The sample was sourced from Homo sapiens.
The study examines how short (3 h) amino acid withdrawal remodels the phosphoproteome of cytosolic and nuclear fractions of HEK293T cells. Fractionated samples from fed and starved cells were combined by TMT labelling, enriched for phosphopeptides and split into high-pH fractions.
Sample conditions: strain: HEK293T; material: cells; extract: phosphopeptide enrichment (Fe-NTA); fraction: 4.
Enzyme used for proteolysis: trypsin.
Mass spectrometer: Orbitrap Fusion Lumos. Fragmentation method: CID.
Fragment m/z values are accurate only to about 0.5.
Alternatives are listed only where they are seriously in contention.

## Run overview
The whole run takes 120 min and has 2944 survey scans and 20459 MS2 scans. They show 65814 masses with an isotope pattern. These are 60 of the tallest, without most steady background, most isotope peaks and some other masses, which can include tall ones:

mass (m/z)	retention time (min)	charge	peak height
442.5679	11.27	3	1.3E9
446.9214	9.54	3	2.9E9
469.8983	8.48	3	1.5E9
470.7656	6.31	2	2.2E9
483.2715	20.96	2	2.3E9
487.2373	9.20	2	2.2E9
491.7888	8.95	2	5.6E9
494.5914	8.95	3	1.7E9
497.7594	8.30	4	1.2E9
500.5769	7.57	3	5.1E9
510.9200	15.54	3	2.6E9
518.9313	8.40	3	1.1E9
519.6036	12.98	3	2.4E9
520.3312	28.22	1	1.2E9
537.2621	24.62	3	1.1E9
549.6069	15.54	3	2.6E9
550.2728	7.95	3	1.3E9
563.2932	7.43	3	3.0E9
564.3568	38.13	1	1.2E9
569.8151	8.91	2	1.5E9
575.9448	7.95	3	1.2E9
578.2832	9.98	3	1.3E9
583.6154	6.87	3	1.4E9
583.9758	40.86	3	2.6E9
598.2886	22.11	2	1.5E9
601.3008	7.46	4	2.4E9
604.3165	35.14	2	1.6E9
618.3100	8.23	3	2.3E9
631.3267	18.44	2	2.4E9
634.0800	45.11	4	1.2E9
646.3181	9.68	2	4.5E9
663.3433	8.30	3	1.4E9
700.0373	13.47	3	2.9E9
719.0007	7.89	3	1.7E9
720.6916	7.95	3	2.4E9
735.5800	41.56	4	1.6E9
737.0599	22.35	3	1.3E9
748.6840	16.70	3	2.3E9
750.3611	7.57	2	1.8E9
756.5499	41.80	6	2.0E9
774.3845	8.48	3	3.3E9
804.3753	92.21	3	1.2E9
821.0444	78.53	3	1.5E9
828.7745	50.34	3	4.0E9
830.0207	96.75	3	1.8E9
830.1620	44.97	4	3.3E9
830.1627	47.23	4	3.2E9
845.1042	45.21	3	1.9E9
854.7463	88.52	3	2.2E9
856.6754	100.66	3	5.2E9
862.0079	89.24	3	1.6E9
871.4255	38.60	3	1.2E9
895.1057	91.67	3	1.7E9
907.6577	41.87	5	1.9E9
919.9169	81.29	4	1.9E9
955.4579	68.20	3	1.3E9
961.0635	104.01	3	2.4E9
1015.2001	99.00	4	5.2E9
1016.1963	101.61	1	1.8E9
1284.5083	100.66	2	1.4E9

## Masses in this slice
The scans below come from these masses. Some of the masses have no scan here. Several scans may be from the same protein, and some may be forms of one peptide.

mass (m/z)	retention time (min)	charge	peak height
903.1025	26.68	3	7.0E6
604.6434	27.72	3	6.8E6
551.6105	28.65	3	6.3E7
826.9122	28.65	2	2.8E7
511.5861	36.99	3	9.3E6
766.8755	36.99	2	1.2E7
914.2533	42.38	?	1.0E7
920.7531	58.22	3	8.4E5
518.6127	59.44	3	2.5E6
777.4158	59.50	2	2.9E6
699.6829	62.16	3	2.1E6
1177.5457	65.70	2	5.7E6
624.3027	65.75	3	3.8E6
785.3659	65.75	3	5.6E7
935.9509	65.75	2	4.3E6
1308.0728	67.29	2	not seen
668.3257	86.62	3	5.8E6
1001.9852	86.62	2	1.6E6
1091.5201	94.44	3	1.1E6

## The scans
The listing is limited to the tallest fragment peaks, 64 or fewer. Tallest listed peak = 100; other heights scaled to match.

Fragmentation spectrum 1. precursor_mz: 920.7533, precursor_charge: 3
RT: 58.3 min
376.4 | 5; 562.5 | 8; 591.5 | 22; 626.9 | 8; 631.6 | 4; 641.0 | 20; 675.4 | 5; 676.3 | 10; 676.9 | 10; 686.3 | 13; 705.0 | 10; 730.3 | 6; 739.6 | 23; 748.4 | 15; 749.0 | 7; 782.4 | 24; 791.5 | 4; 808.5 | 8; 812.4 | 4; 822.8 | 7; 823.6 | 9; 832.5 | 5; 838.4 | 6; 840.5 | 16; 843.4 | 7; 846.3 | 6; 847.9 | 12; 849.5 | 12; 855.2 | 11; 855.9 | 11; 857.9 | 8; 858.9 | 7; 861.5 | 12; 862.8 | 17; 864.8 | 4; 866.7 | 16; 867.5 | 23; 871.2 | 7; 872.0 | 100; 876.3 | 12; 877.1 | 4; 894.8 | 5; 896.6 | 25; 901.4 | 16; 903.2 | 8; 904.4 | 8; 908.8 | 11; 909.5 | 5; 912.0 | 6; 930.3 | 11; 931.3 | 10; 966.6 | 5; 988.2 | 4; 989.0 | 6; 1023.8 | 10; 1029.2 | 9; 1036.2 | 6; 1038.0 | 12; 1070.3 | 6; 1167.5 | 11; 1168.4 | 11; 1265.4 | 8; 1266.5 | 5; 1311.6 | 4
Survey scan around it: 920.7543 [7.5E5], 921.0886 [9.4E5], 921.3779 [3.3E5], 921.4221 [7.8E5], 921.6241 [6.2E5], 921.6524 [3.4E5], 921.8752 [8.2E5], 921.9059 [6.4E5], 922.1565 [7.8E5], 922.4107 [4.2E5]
Top candidate: (+229.16)-VLEN(+0.98)GEDHGVAGSPAS(+79.97)PASIEEER - 70%; or something else - 30%
What each peak is:
872.0: b6
591.5: b9^2
641.0: b10^2
866.7: b16-98^2
748.4: b13^2
686.3: b4
1038.0: y20^2
1167.5: y11-98 or y23-98^2
930.3: y8
676.3: b11^2
705.0: b12^2
676.9: y12^2
1265.4: y11
1070.3: y10-98
989.0: y20-98^2
838.4: y17-98^2
832.5: b15^2
675.4: y5
1266.5: y11 iso1
1311.6: y13-98

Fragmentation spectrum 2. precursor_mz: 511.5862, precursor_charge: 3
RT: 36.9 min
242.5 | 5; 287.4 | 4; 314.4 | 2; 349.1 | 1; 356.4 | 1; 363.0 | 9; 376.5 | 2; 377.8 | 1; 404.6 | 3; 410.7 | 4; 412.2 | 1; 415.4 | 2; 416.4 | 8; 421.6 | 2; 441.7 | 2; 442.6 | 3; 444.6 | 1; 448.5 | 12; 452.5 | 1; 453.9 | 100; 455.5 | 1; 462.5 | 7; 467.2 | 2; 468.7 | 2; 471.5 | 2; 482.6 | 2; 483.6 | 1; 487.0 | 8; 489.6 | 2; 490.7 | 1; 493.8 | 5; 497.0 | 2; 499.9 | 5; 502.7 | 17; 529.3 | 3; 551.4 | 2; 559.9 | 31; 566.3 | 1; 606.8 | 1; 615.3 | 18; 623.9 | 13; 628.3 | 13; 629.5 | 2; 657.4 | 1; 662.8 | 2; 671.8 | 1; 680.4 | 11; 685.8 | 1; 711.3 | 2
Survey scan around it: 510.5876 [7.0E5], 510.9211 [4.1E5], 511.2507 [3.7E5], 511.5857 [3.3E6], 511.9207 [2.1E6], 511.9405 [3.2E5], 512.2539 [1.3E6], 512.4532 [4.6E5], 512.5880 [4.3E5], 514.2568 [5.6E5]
Top candidate: (+42.01)-MLQNVT(+79.97)PHNK(+229.16) - 99%
What each peak is:
559.9: y7^2
615.3: y8-18^2 or y8-17^2
502.7: y6^2
623.9: y8^2
628.3: b5
680.4: y9^2
363.0: y4^2
416.4: y8^3
287.4: b2
529.3: b4
629.5: b5 iso1
415.4: b3

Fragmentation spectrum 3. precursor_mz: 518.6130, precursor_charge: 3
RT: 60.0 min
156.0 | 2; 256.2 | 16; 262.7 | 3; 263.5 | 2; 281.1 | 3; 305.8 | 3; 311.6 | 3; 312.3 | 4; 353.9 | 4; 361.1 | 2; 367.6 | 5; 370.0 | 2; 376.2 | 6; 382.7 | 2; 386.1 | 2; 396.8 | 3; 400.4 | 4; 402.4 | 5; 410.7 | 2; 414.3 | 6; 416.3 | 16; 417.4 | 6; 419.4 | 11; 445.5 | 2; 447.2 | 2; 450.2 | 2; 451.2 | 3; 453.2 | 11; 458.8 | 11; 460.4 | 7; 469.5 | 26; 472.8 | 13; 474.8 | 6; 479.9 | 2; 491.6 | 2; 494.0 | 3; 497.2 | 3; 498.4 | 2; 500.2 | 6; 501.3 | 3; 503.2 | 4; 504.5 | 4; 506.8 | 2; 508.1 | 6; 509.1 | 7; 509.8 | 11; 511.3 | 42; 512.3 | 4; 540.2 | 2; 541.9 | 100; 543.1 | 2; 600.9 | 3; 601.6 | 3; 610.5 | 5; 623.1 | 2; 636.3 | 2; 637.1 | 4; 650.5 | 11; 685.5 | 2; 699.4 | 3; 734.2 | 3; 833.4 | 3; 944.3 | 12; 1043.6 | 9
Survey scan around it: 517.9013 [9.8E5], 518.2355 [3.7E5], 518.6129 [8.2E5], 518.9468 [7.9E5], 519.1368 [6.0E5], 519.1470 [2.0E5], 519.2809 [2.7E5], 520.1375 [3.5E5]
Top candidate: (+229.16)-ET(+79.97)PPPLVPPAAR - 99%
What each peak is:
511.3: y5
416.3: b5^2
256.2: y5^2
472.8: b6^2
944.3: b6
1043.6: b7
508.1: y10^2
414.3: y4
305.8: y6^2
734.2: b4
540.2: b2
636.3: b4-98

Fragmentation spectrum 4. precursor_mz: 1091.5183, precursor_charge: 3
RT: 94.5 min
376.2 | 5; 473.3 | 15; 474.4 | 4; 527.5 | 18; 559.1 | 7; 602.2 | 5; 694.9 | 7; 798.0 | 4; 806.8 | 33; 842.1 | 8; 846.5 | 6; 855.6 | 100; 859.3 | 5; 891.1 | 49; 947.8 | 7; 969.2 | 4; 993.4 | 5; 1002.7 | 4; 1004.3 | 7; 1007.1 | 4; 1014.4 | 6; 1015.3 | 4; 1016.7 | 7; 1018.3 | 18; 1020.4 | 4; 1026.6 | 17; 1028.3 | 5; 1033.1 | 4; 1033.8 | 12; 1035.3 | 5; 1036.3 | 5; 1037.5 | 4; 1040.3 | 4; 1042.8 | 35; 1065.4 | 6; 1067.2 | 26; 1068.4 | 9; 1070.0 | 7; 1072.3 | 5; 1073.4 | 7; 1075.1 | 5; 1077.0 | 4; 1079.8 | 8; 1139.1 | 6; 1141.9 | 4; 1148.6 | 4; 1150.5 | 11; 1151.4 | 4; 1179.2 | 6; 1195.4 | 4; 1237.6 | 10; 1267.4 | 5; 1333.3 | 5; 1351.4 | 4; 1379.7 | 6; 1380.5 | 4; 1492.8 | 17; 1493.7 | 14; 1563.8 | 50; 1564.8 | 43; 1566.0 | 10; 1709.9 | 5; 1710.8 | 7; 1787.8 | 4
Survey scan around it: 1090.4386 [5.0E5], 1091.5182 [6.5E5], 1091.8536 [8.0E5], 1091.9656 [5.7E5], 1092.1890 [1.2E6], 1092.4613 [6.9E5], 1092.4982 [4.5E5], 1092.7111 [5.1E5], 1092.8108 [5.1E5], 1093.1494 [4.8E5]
Top candidate: (+229.16)-ADTTT(+79.97)PTPTAILAPGS(+79.97)PAS(+79.97)PPGSLEPK(+229.16) - 40%; or (+229.16)-ADTTT(+79.97)PTPTAILAPGS(+79.97)PASPPGS(+79.97)LEPK(+229.16) - 15%; or (+229.16)-ADTT(+79.97)TPTPTAILAPGS(+79.97)PAS(+79.97)PPGSLEPK(+229.16) - 10%; or (+229.16)-ADTTTPT(+79.97)PTAILAPGS(+79.97)PAS(+79.97)PPGSLEPK(+229.16) - 10%; or something else - 25%
Too few site-determining ions to place the modification firmly.
What each peak is under the best match:
855.6: y14^2
1563.8: b13
891.1: y15^2
1564.8: b13 iso1
806.8: y13^2
527.5: y8^2
1492.8: b12
1026.6: b18^2
473.3: y2
1493.7: b12 iso1
1150.5: b20-18^2 or b20-17^2
1237.6: y22^2
842.1: y15-98^2
947.8: y16^2
694.9: y11^2
1379.7: b11
846.5: y14-18^2
376.2: y1
602.2: y3
1709.9: y14
1380.5: b11 iso1
474.4: y2 iso1
1195.4: b9

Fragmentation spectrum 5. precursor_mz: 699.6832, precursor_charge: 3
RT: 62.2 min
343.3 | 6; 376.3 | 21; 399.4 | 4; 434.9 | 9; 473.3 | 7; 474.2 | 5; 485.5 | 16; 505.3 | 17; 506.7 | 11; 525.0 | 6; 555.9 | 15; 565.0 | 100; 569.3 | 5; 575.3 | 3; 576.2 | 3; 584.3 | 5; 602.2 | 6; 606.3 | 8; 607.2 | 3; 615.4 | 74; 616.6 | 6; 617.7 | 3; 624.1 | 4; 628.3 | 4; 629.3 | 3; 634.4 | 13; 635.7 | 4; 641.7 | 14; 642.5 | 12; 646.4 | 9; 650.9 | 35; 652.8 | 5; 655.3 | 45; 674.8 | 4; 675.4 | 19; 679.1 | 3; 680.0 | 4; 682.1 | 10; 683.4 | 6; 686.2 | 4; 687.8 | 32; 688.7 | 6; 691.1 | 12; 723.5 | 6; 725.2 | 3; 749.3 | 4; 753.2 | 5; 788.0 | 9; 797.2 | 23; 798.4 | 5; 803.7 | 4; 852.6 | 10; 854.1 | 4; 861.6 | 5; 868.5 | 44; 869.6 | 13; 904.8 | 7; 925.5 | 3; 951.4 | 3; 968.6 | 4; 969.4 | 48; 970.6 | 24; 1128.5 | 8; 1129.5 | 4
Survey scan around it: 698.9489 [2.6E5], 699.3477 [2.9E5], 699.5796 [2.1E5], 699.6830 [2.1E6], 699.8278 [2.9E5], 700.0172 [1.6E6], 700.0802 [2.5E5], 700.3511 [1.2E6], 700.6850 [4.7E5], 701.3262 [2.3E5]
Top candidate: (+229.16)-LPEEVATPT(+79.97)TDEEK(+229.16) - 55%; or (+229.16)-LPEEVATPTT(+79.97)DEEK(+229.16) - 45%
Too few site-determining ions to place the modification firmly.
What each peak is under the best match:
565.0: y7^2
615.4: y8^2
969.4: b7
868.5: b6
650.9: y9^2
970.6: b7 iso1
797.2: b12^2
376.3: y1
505.3: y2
485.5: b7^2
555.9: y7-18^2
869.6: b6 iso1
634.4: y3
852.6: b13-18^2
434.9: b6^2
788.0: b12-18^2
1128.5: y7
683.4: b11-98^2
343.3: b1
569.3: b3
1129.5: y7 iso1
575.3: b9-98^2

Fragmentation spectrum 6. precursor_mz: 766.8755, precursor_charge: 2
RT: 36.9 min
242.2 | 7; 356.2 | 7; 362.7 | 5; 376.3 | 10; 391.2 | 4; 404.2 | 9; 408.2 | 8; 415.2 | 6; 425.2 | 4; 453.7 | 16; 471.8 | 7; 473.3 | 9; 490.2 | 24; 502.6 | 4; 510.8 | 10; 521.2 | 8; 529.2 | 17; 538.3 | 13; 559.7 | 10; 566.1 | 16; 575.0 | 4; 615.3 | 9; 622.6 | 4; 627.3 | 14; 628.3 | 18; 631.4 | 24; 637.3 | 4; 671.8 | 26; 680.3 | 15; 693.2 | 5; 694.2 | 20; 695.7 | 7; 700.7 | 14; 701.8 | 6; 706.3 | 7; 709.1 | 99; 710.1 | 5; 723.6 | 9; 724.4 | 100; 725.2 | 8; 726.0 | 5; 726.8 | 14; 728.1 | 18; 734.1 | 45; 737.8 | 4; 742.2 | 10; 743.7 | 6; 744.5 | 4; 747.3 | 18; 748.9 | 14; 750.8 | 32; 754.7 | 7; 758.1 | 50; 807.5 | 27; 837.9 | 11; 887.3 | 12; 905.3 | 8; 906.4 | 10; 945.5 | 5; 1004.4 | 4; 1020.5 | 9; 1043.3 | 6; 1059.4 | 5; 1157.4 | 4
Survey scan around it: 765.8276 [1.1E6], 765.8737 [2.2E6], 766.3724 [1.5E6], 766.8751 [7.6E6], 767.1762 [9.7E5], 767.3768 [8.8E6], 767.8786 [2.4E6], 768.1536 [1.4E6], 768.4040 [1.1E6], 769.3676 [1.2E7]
Same neutral mass as scan 2, in a different charge state and at about the same time. Shared peaks include that scan's b3, b4, b5, y6^2, y7^2 and y9^2.
Top candidate: (+42.01)-MLQNVT(+79.97)PHNK(+229.16) - 99%
What each peak is:
724.4: y4
758.1: p-18^2
807.5: y5-98
631.4: y9-98^2
490.2: y2
628.3: b5
529.2: b4
453.7: y6-98^2 or y5^2
680.3: y9^2
627.3: y3
510.8: y7-98^2
906.4: y6-98
376.3: y1
559.7: y7^2
1020.5: y7-98
404.2: y5-98^2
473.3: b8-98^2 or y2-17
905.3: y5
725.2: y4 iso1
415.2: b3
1043.3: b8
1059.4: b9-98
945.5: b8-98
1157.4: b9
1004.4: y6
575.0: y8-98^2
502.6: y6^2

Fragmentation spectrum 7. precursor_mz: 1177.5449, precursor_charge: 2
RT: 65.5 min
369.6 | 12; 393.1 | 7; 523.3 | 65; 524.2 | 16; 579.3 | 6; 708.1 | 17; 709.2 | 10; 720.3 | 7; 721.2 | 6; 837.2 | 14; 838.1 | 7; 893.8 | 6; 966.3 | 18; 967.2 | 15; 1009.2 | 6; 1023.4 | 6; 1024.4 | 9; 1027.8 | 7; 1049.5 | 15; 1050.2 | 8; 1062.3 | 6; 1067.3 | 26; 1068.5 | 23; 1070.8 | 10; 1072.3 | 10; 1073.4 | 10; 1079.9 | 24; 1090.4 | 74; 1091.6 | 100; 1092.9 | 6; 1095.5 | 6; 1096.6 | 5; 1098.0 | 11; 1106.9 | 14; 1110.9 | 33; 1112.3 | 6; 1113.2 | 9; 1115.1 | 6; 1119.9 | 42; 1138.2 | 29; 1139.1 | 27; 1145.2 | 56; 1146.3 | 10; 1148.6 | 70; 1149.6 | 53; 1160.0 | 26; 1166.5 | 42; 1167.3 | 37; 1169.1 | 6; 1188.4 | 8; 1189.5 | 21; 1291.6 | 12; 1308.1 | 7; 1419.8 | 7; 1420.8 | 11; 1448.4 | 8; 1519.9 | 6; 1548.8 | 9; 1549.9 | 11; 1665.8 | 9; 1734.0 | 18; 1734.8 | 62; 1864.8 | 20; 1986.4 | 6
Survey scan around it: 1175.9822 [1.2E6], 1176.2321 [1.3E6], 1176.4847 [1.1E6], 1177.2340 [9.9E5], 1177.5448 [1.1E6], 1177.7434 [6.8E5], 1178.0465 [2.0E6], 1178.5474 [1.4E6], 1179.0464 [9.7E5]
Top candidate: (+229.16)-YWEEETVPTTAGAS(+79.97)PGPPR - 85%; or (+229.16)-YWEEETVPT(+79.97)TAGASPGPPR - 5%; or (+229.16)-YWEEETVPTT(+79.97)AGASPGPPR - 5%
Too few site-determining ions to place the modification firmly.
What each peak is under the best match:
1091.6: y11
1090.4: y12-98
1148.6: b7-18
523.3: y5
1149.6: b7-18 iso1
1166.5: b7
1167.3: b7 iso1
1067.3: b6
1189.5: y13-98
966.3: b5
1734.0: b14-98
708.1: b3
524.2: y5 iso1
1049.5: b6-18
837.2: b4
709.2: b3 iso1
1073.4: y11-18
1548.8: y16-98
1188.4: y12
720.3: y8-98
838.1: b4 iso1
1419.8: y15-98
393.1: b1
579.3: b2

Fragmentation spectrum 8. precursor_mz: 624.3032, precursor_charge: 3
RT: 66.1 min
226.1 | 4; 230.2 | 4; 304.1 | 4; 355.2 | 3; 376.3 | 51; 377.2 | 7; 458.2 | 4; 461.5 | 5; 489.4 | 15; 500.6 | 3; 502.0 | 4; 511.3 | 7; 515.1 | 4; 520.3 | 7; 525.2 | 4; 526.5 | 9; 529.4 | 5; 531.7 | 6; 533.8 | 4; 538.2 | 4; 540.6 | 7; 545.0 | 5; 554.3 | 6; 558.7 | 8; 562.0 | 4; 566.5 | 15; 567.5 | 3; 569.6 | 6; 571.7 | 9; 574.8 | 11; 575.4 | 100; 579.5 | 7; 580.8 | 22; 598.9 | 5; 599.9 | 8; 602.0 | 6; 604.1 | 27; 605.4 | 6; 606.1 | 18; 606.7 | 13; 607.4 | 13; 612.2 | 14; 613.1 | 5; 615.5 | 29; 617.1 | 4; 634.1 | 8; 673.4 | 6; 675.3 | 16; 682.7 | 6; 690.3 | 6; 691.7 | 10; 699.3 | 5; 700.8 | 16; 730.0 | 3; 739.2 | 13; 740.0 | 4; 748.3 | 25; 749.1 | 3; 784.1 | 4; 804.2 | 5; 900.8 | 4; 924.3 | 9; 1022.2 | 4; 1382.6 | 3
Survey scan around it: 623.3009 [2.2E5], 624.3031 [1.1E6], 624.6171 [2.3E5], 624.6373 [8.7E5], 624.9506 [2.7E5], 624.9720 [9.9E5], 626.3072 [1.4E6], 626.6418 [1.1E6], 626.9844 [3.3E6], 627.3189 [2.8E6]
Top candidate: (+42.01)-SSSS(+79.97)PTGQIASAADIK(+229.16) - 75%; or something else - 25%
What each peak is:
376.3: y1
604.1: y3
748.3: b15^2
700.8: y12^2
675.3: y4
489.4: y2
739.2: b15-18^2
691.7: b14^2
377.2: y1 iso1
554.3: b11-18^2
602.0: y10^2
598.9: b12^2
699.3: b15-98^2
304.1: b3
1382.6: b14

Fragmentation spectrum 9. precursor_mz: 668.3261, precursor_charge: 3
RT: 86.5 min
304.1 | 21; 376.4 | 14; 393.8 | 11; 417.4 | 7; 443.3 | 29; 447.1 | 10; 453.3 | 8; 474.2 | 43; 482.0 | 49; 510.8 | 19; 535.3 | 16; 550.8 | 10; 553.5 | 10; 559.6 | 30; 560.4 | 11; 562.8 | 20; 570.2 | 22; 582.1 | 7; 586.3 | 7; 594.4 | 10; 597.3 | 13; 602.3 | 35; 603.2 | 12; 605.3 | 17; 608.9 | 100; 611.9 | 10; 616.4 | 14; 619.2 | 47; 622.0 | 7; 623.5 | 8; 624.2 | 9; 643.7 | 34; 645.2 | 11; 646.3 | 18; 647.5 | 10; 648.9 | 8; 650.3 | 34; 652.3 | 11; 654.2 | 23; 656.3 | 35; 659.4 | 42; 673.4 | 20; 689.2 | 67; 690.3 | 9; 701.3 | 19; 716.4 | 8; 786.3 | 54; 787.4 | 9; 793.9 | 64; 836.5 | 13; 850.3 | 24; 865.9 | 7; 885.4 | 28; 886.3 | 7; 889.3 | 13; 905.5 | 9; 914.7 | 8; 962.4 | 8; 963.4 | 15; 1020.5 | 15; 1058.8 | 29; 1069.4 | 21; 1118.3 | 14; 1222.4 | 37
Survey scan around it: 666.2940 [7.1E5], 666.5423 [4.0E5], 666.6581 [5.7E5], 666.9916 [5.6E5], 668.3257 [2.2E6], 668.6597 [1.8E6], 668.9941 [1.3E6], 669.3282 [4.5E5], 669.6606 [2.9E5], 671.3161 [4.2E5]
Top candidate: (+229.16)-VGTEGLVDS(+79.97)FSQGLER - 99%
What each peak is:
608.9: b10-98^2 or y10^2
689.2: y6
793.9: b13^2
786.3: b6
474.2: y4
602.3: y5
559.6: y9^2
885.4: b7
850.3: b14^2
304.1: y2
673.4: b5
510.8: y9-98^2
701.3: b11^2
535.3: b9-98^2
1020.5: y9-98
616.4: b4
1118.3: y9
836.5: y7
603.2: y5 iso1
652.3: b11-98^2
690.3: y6 iso1
787.4: b6 iso1
716.4: b12-98^2
648.9: b10-18^2
453.3: y8-98^2
914.7: b15^2
886.3: b7 iso1
417.4: y3
865.9: b15-98^2

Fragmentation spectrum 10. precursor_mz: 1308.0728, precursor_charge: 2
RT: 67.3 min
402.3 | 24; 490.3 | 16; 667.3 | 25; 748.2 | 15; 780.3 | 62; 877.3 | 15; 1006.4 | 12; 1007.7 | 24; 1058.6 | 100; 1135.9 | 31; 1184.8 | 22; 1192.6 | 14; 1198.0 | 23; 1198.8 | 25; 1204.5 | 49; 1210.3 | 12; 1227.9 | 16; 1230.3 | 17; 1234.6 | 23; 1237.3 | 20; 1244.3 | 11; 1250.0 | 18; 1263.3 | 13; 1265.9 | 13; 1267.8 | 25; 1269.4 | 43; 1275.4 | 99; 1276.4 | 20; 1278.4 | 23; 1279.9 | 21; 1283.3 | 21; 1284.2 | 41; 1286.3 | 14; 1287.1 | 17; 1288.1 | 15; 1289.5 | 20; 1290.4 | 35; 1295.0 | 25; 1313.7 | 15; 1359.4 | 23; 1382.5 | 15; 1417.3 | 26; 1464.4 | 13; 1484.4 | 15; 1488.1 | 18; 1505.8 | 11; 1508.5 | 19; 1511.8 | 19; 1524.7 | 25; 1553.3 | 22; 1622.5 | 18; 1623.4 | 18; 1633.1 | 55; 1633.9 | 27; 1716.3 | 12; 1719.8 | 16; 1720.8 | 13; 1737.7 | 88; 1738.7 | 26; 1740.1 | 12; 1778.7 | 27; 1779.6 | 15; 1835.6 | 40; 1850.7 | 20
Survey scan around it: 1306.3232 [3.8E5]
Top candidate: (+229.16)-TAPPALPTGYDS(+79.97)EEEEESRPM - 95%
What each peak is:
1737.7: y15-98
780.3: b6
1204.5: y10-98
1835.6: y15
1135.9: b19-98^2
1417.3: y11
667.3: b5
402.3: b2
1850.7: y16-98
1511.8: b13-98
490.3: y4
748.2: y6
877.3: y7
1313.7: b11
1382.5: b12-98
1006.4: y8

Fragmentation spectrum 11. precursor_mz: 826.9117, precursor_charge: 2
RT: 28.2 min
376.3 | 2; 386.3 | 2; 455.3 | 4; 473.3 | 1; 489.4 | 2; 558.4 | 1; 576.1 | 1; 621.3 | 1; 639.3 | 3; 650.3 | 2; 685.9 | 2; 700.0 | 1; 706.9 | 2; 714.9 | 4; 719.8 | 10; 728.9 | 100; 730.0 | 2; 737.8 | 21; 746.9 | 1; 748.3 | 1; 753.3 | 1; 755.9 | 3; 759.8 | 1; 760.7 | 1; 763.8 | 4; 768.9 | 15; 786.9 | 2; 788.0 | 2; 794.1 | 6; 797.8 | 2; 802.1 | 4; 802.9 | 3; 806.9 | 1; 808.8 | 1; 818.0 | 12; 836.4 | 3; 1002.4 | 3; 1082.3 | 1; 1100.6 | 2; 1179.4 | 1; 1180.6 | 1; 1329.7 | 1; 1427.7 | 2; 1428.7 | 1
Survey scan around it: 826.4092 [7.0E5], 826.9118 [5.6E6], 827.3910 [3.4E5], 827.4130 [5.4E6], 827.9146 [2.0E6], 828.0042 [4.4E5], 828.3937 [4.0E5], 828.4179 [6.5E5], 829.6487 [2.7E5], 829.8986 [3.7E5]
Top candidate: (+229.16)-RS(+79.97)PS(+79.97)PYSLK(+229.16) - 95%
What each peak is:
818.0: p-18^2
455.3: b2-98
639.3: b8^2
836.4: y5
1100.6: y7
376.3: y1
489.4: y2

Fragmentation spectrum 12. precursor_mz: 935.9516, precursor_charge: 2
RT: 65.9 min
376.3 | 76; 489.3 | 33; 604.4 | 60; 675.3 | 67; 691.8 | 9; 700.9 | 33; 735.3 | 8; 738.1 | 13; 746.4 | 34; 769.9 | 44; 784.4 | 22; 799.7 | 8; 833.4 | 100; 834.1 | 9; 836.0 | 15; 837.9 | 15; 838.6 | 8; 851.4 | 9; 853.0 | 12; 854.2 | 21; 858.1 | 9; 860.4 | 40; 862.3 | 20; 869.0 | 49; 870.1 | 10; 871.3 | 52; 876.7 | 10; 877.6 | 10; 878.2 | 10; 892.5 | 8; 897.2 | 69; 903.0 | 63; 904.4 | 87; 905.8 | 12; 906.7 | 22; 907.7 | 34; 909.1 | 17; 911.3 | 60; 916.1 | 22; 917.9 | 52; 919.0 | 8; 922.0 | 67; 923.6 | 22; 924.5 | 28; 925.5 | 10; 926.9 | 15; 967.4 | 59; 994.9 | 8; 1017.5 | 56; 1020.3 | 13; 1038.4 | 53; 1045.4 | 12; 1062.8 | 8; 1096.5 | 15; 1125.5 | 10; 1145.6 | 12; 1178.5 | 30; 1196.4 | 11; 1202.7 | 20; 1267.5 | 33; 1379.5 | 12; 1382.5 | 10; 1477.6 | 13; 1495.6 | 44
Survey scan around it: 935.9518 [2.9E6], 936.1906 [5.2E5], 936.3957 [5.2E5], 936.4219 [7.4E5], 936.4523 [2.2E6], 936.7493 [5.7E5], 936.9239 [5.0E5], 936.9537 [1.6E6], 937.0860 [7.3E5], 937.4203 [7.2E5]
Top candidate: (+42.01)-SSSS(+79.97)PTGQIASAADIK(+229.16) - 95%
What each peak is:
833.4: y6
904.4: y7
376.3: y1
675.3: y4
604.4: y3
967.4: b9
1017.5: y8
1038.4: b10
871.3: y15^2
1495.6: b15
746.4: y5
700.9: y12^2
489.3: y2
1267.5: b13
1178.5: b12-18
784.4: y13^2
854.2: b8
1202.7: y10
926.9: p-18^2
1477.6: b15-18
1020.3: b10-18
1145.6: y9
1196.4: b12
1125.5: b11
1382.5: b14
735.3: y13-98^2

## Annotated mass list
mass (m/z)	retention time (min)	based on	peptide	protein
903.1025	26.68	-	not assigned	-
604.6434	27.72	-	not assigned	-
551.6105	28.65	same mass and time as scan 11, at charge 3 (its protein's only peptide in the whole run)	(+229.16)-RS(+79.97)PS(+79.97)PYSLK(+229.16)	BRPF3 (rests on one peptide)
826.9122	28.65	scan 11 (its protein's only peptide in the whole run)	(+229.16)-RS(+79.97)PS(+79.97)PYSLK(+229.16)	BRPF3 (rests on one peptide)
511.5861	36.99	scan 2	(+42.01)-MLQNVT(+79.97)PHNK(+229.16)	BRD2
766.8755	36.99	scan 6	(+42.01)-MLQNVT(+79.97)PHNK(+229.16)	BRD2
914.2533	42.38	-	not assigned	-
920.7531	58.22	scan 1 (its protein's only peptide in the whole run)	(+229.16)-VLEN(+0.98)GEDHGVAGSPAS(+79.97)PASIEEER (uncertain)	BRPF3, if the peptide is right (rests on one peptide)
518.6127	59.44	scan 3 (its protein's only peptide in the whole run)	(+229.16)-ET(+79.97)PPPLVPPAAR	WDR77 (rests on one peptide)
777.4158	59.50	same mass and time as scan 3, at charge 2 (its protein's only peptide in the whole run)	(+229.16)-ET(+79.97)PPPLVPPAAR	WDR77 (rests on one peptide)
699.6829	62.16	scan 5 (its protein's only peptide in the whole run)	(+229.16)-LPEEVATPT(+79.97)TDEEK(+229.16) (site uncertain)	POLR1A (rests on one peptide)
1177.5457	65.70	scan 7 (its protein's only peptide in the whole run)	(+229.16)-YWEEETVPTTAGAS(+79.97)PGPPR (site uncertain)	WDR46 (rests on one peptide)
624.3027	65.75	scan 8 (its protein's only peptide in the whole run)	(+42.01)-SSSS(+79.97)PTGQIASAADIK(+229.16) (uncertain)	SIX4, if the peptide is right (rests on one peptide)
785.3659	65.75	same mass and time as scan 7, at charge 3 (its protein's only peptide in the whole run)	(+229.16)-YWEEETVPTTAGAS(+79.97)PGPPR (site uncertain)	WDR46 (rests on one peptide)
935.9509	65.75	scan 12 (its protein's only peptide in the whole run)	(+42.01)-SSSS(+79.97)PTGQIASAADIK(+229.16)	SIX4 (rests on one peptide)
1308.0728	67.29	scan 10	(+229.16)-TAPPALPTGYDS(+79.97)EEEEESRPM	BRD2
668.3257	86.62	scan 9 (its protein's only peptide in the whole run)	(+229.16)-VGTEGLVDS(+79.97)FSQGLER	PPP6R2 (rests on one peptide)
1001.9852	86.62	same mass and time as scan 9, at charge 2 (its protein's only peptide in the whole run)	(+229.16)-VGTEGLVDS(+79.97)FSQGLER	PPP6R2 (rests on one peptide)
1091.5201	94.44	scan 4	(+229.16)-ADTTT(+79.97)PTPTAILAPGS(+79.97)PAS(+79.97)PPGSLEPK(+229.16) (only a guess)	BRD2, if the peptide is right

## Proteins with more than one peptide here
- Scans 2, 6 and 10: 2 peptides of Bromodomain-containing protein 2 (BRD2, P25440). These scans cover residues 1-10 and 622-642 of its 801 residues. Scan 4 may belong here too.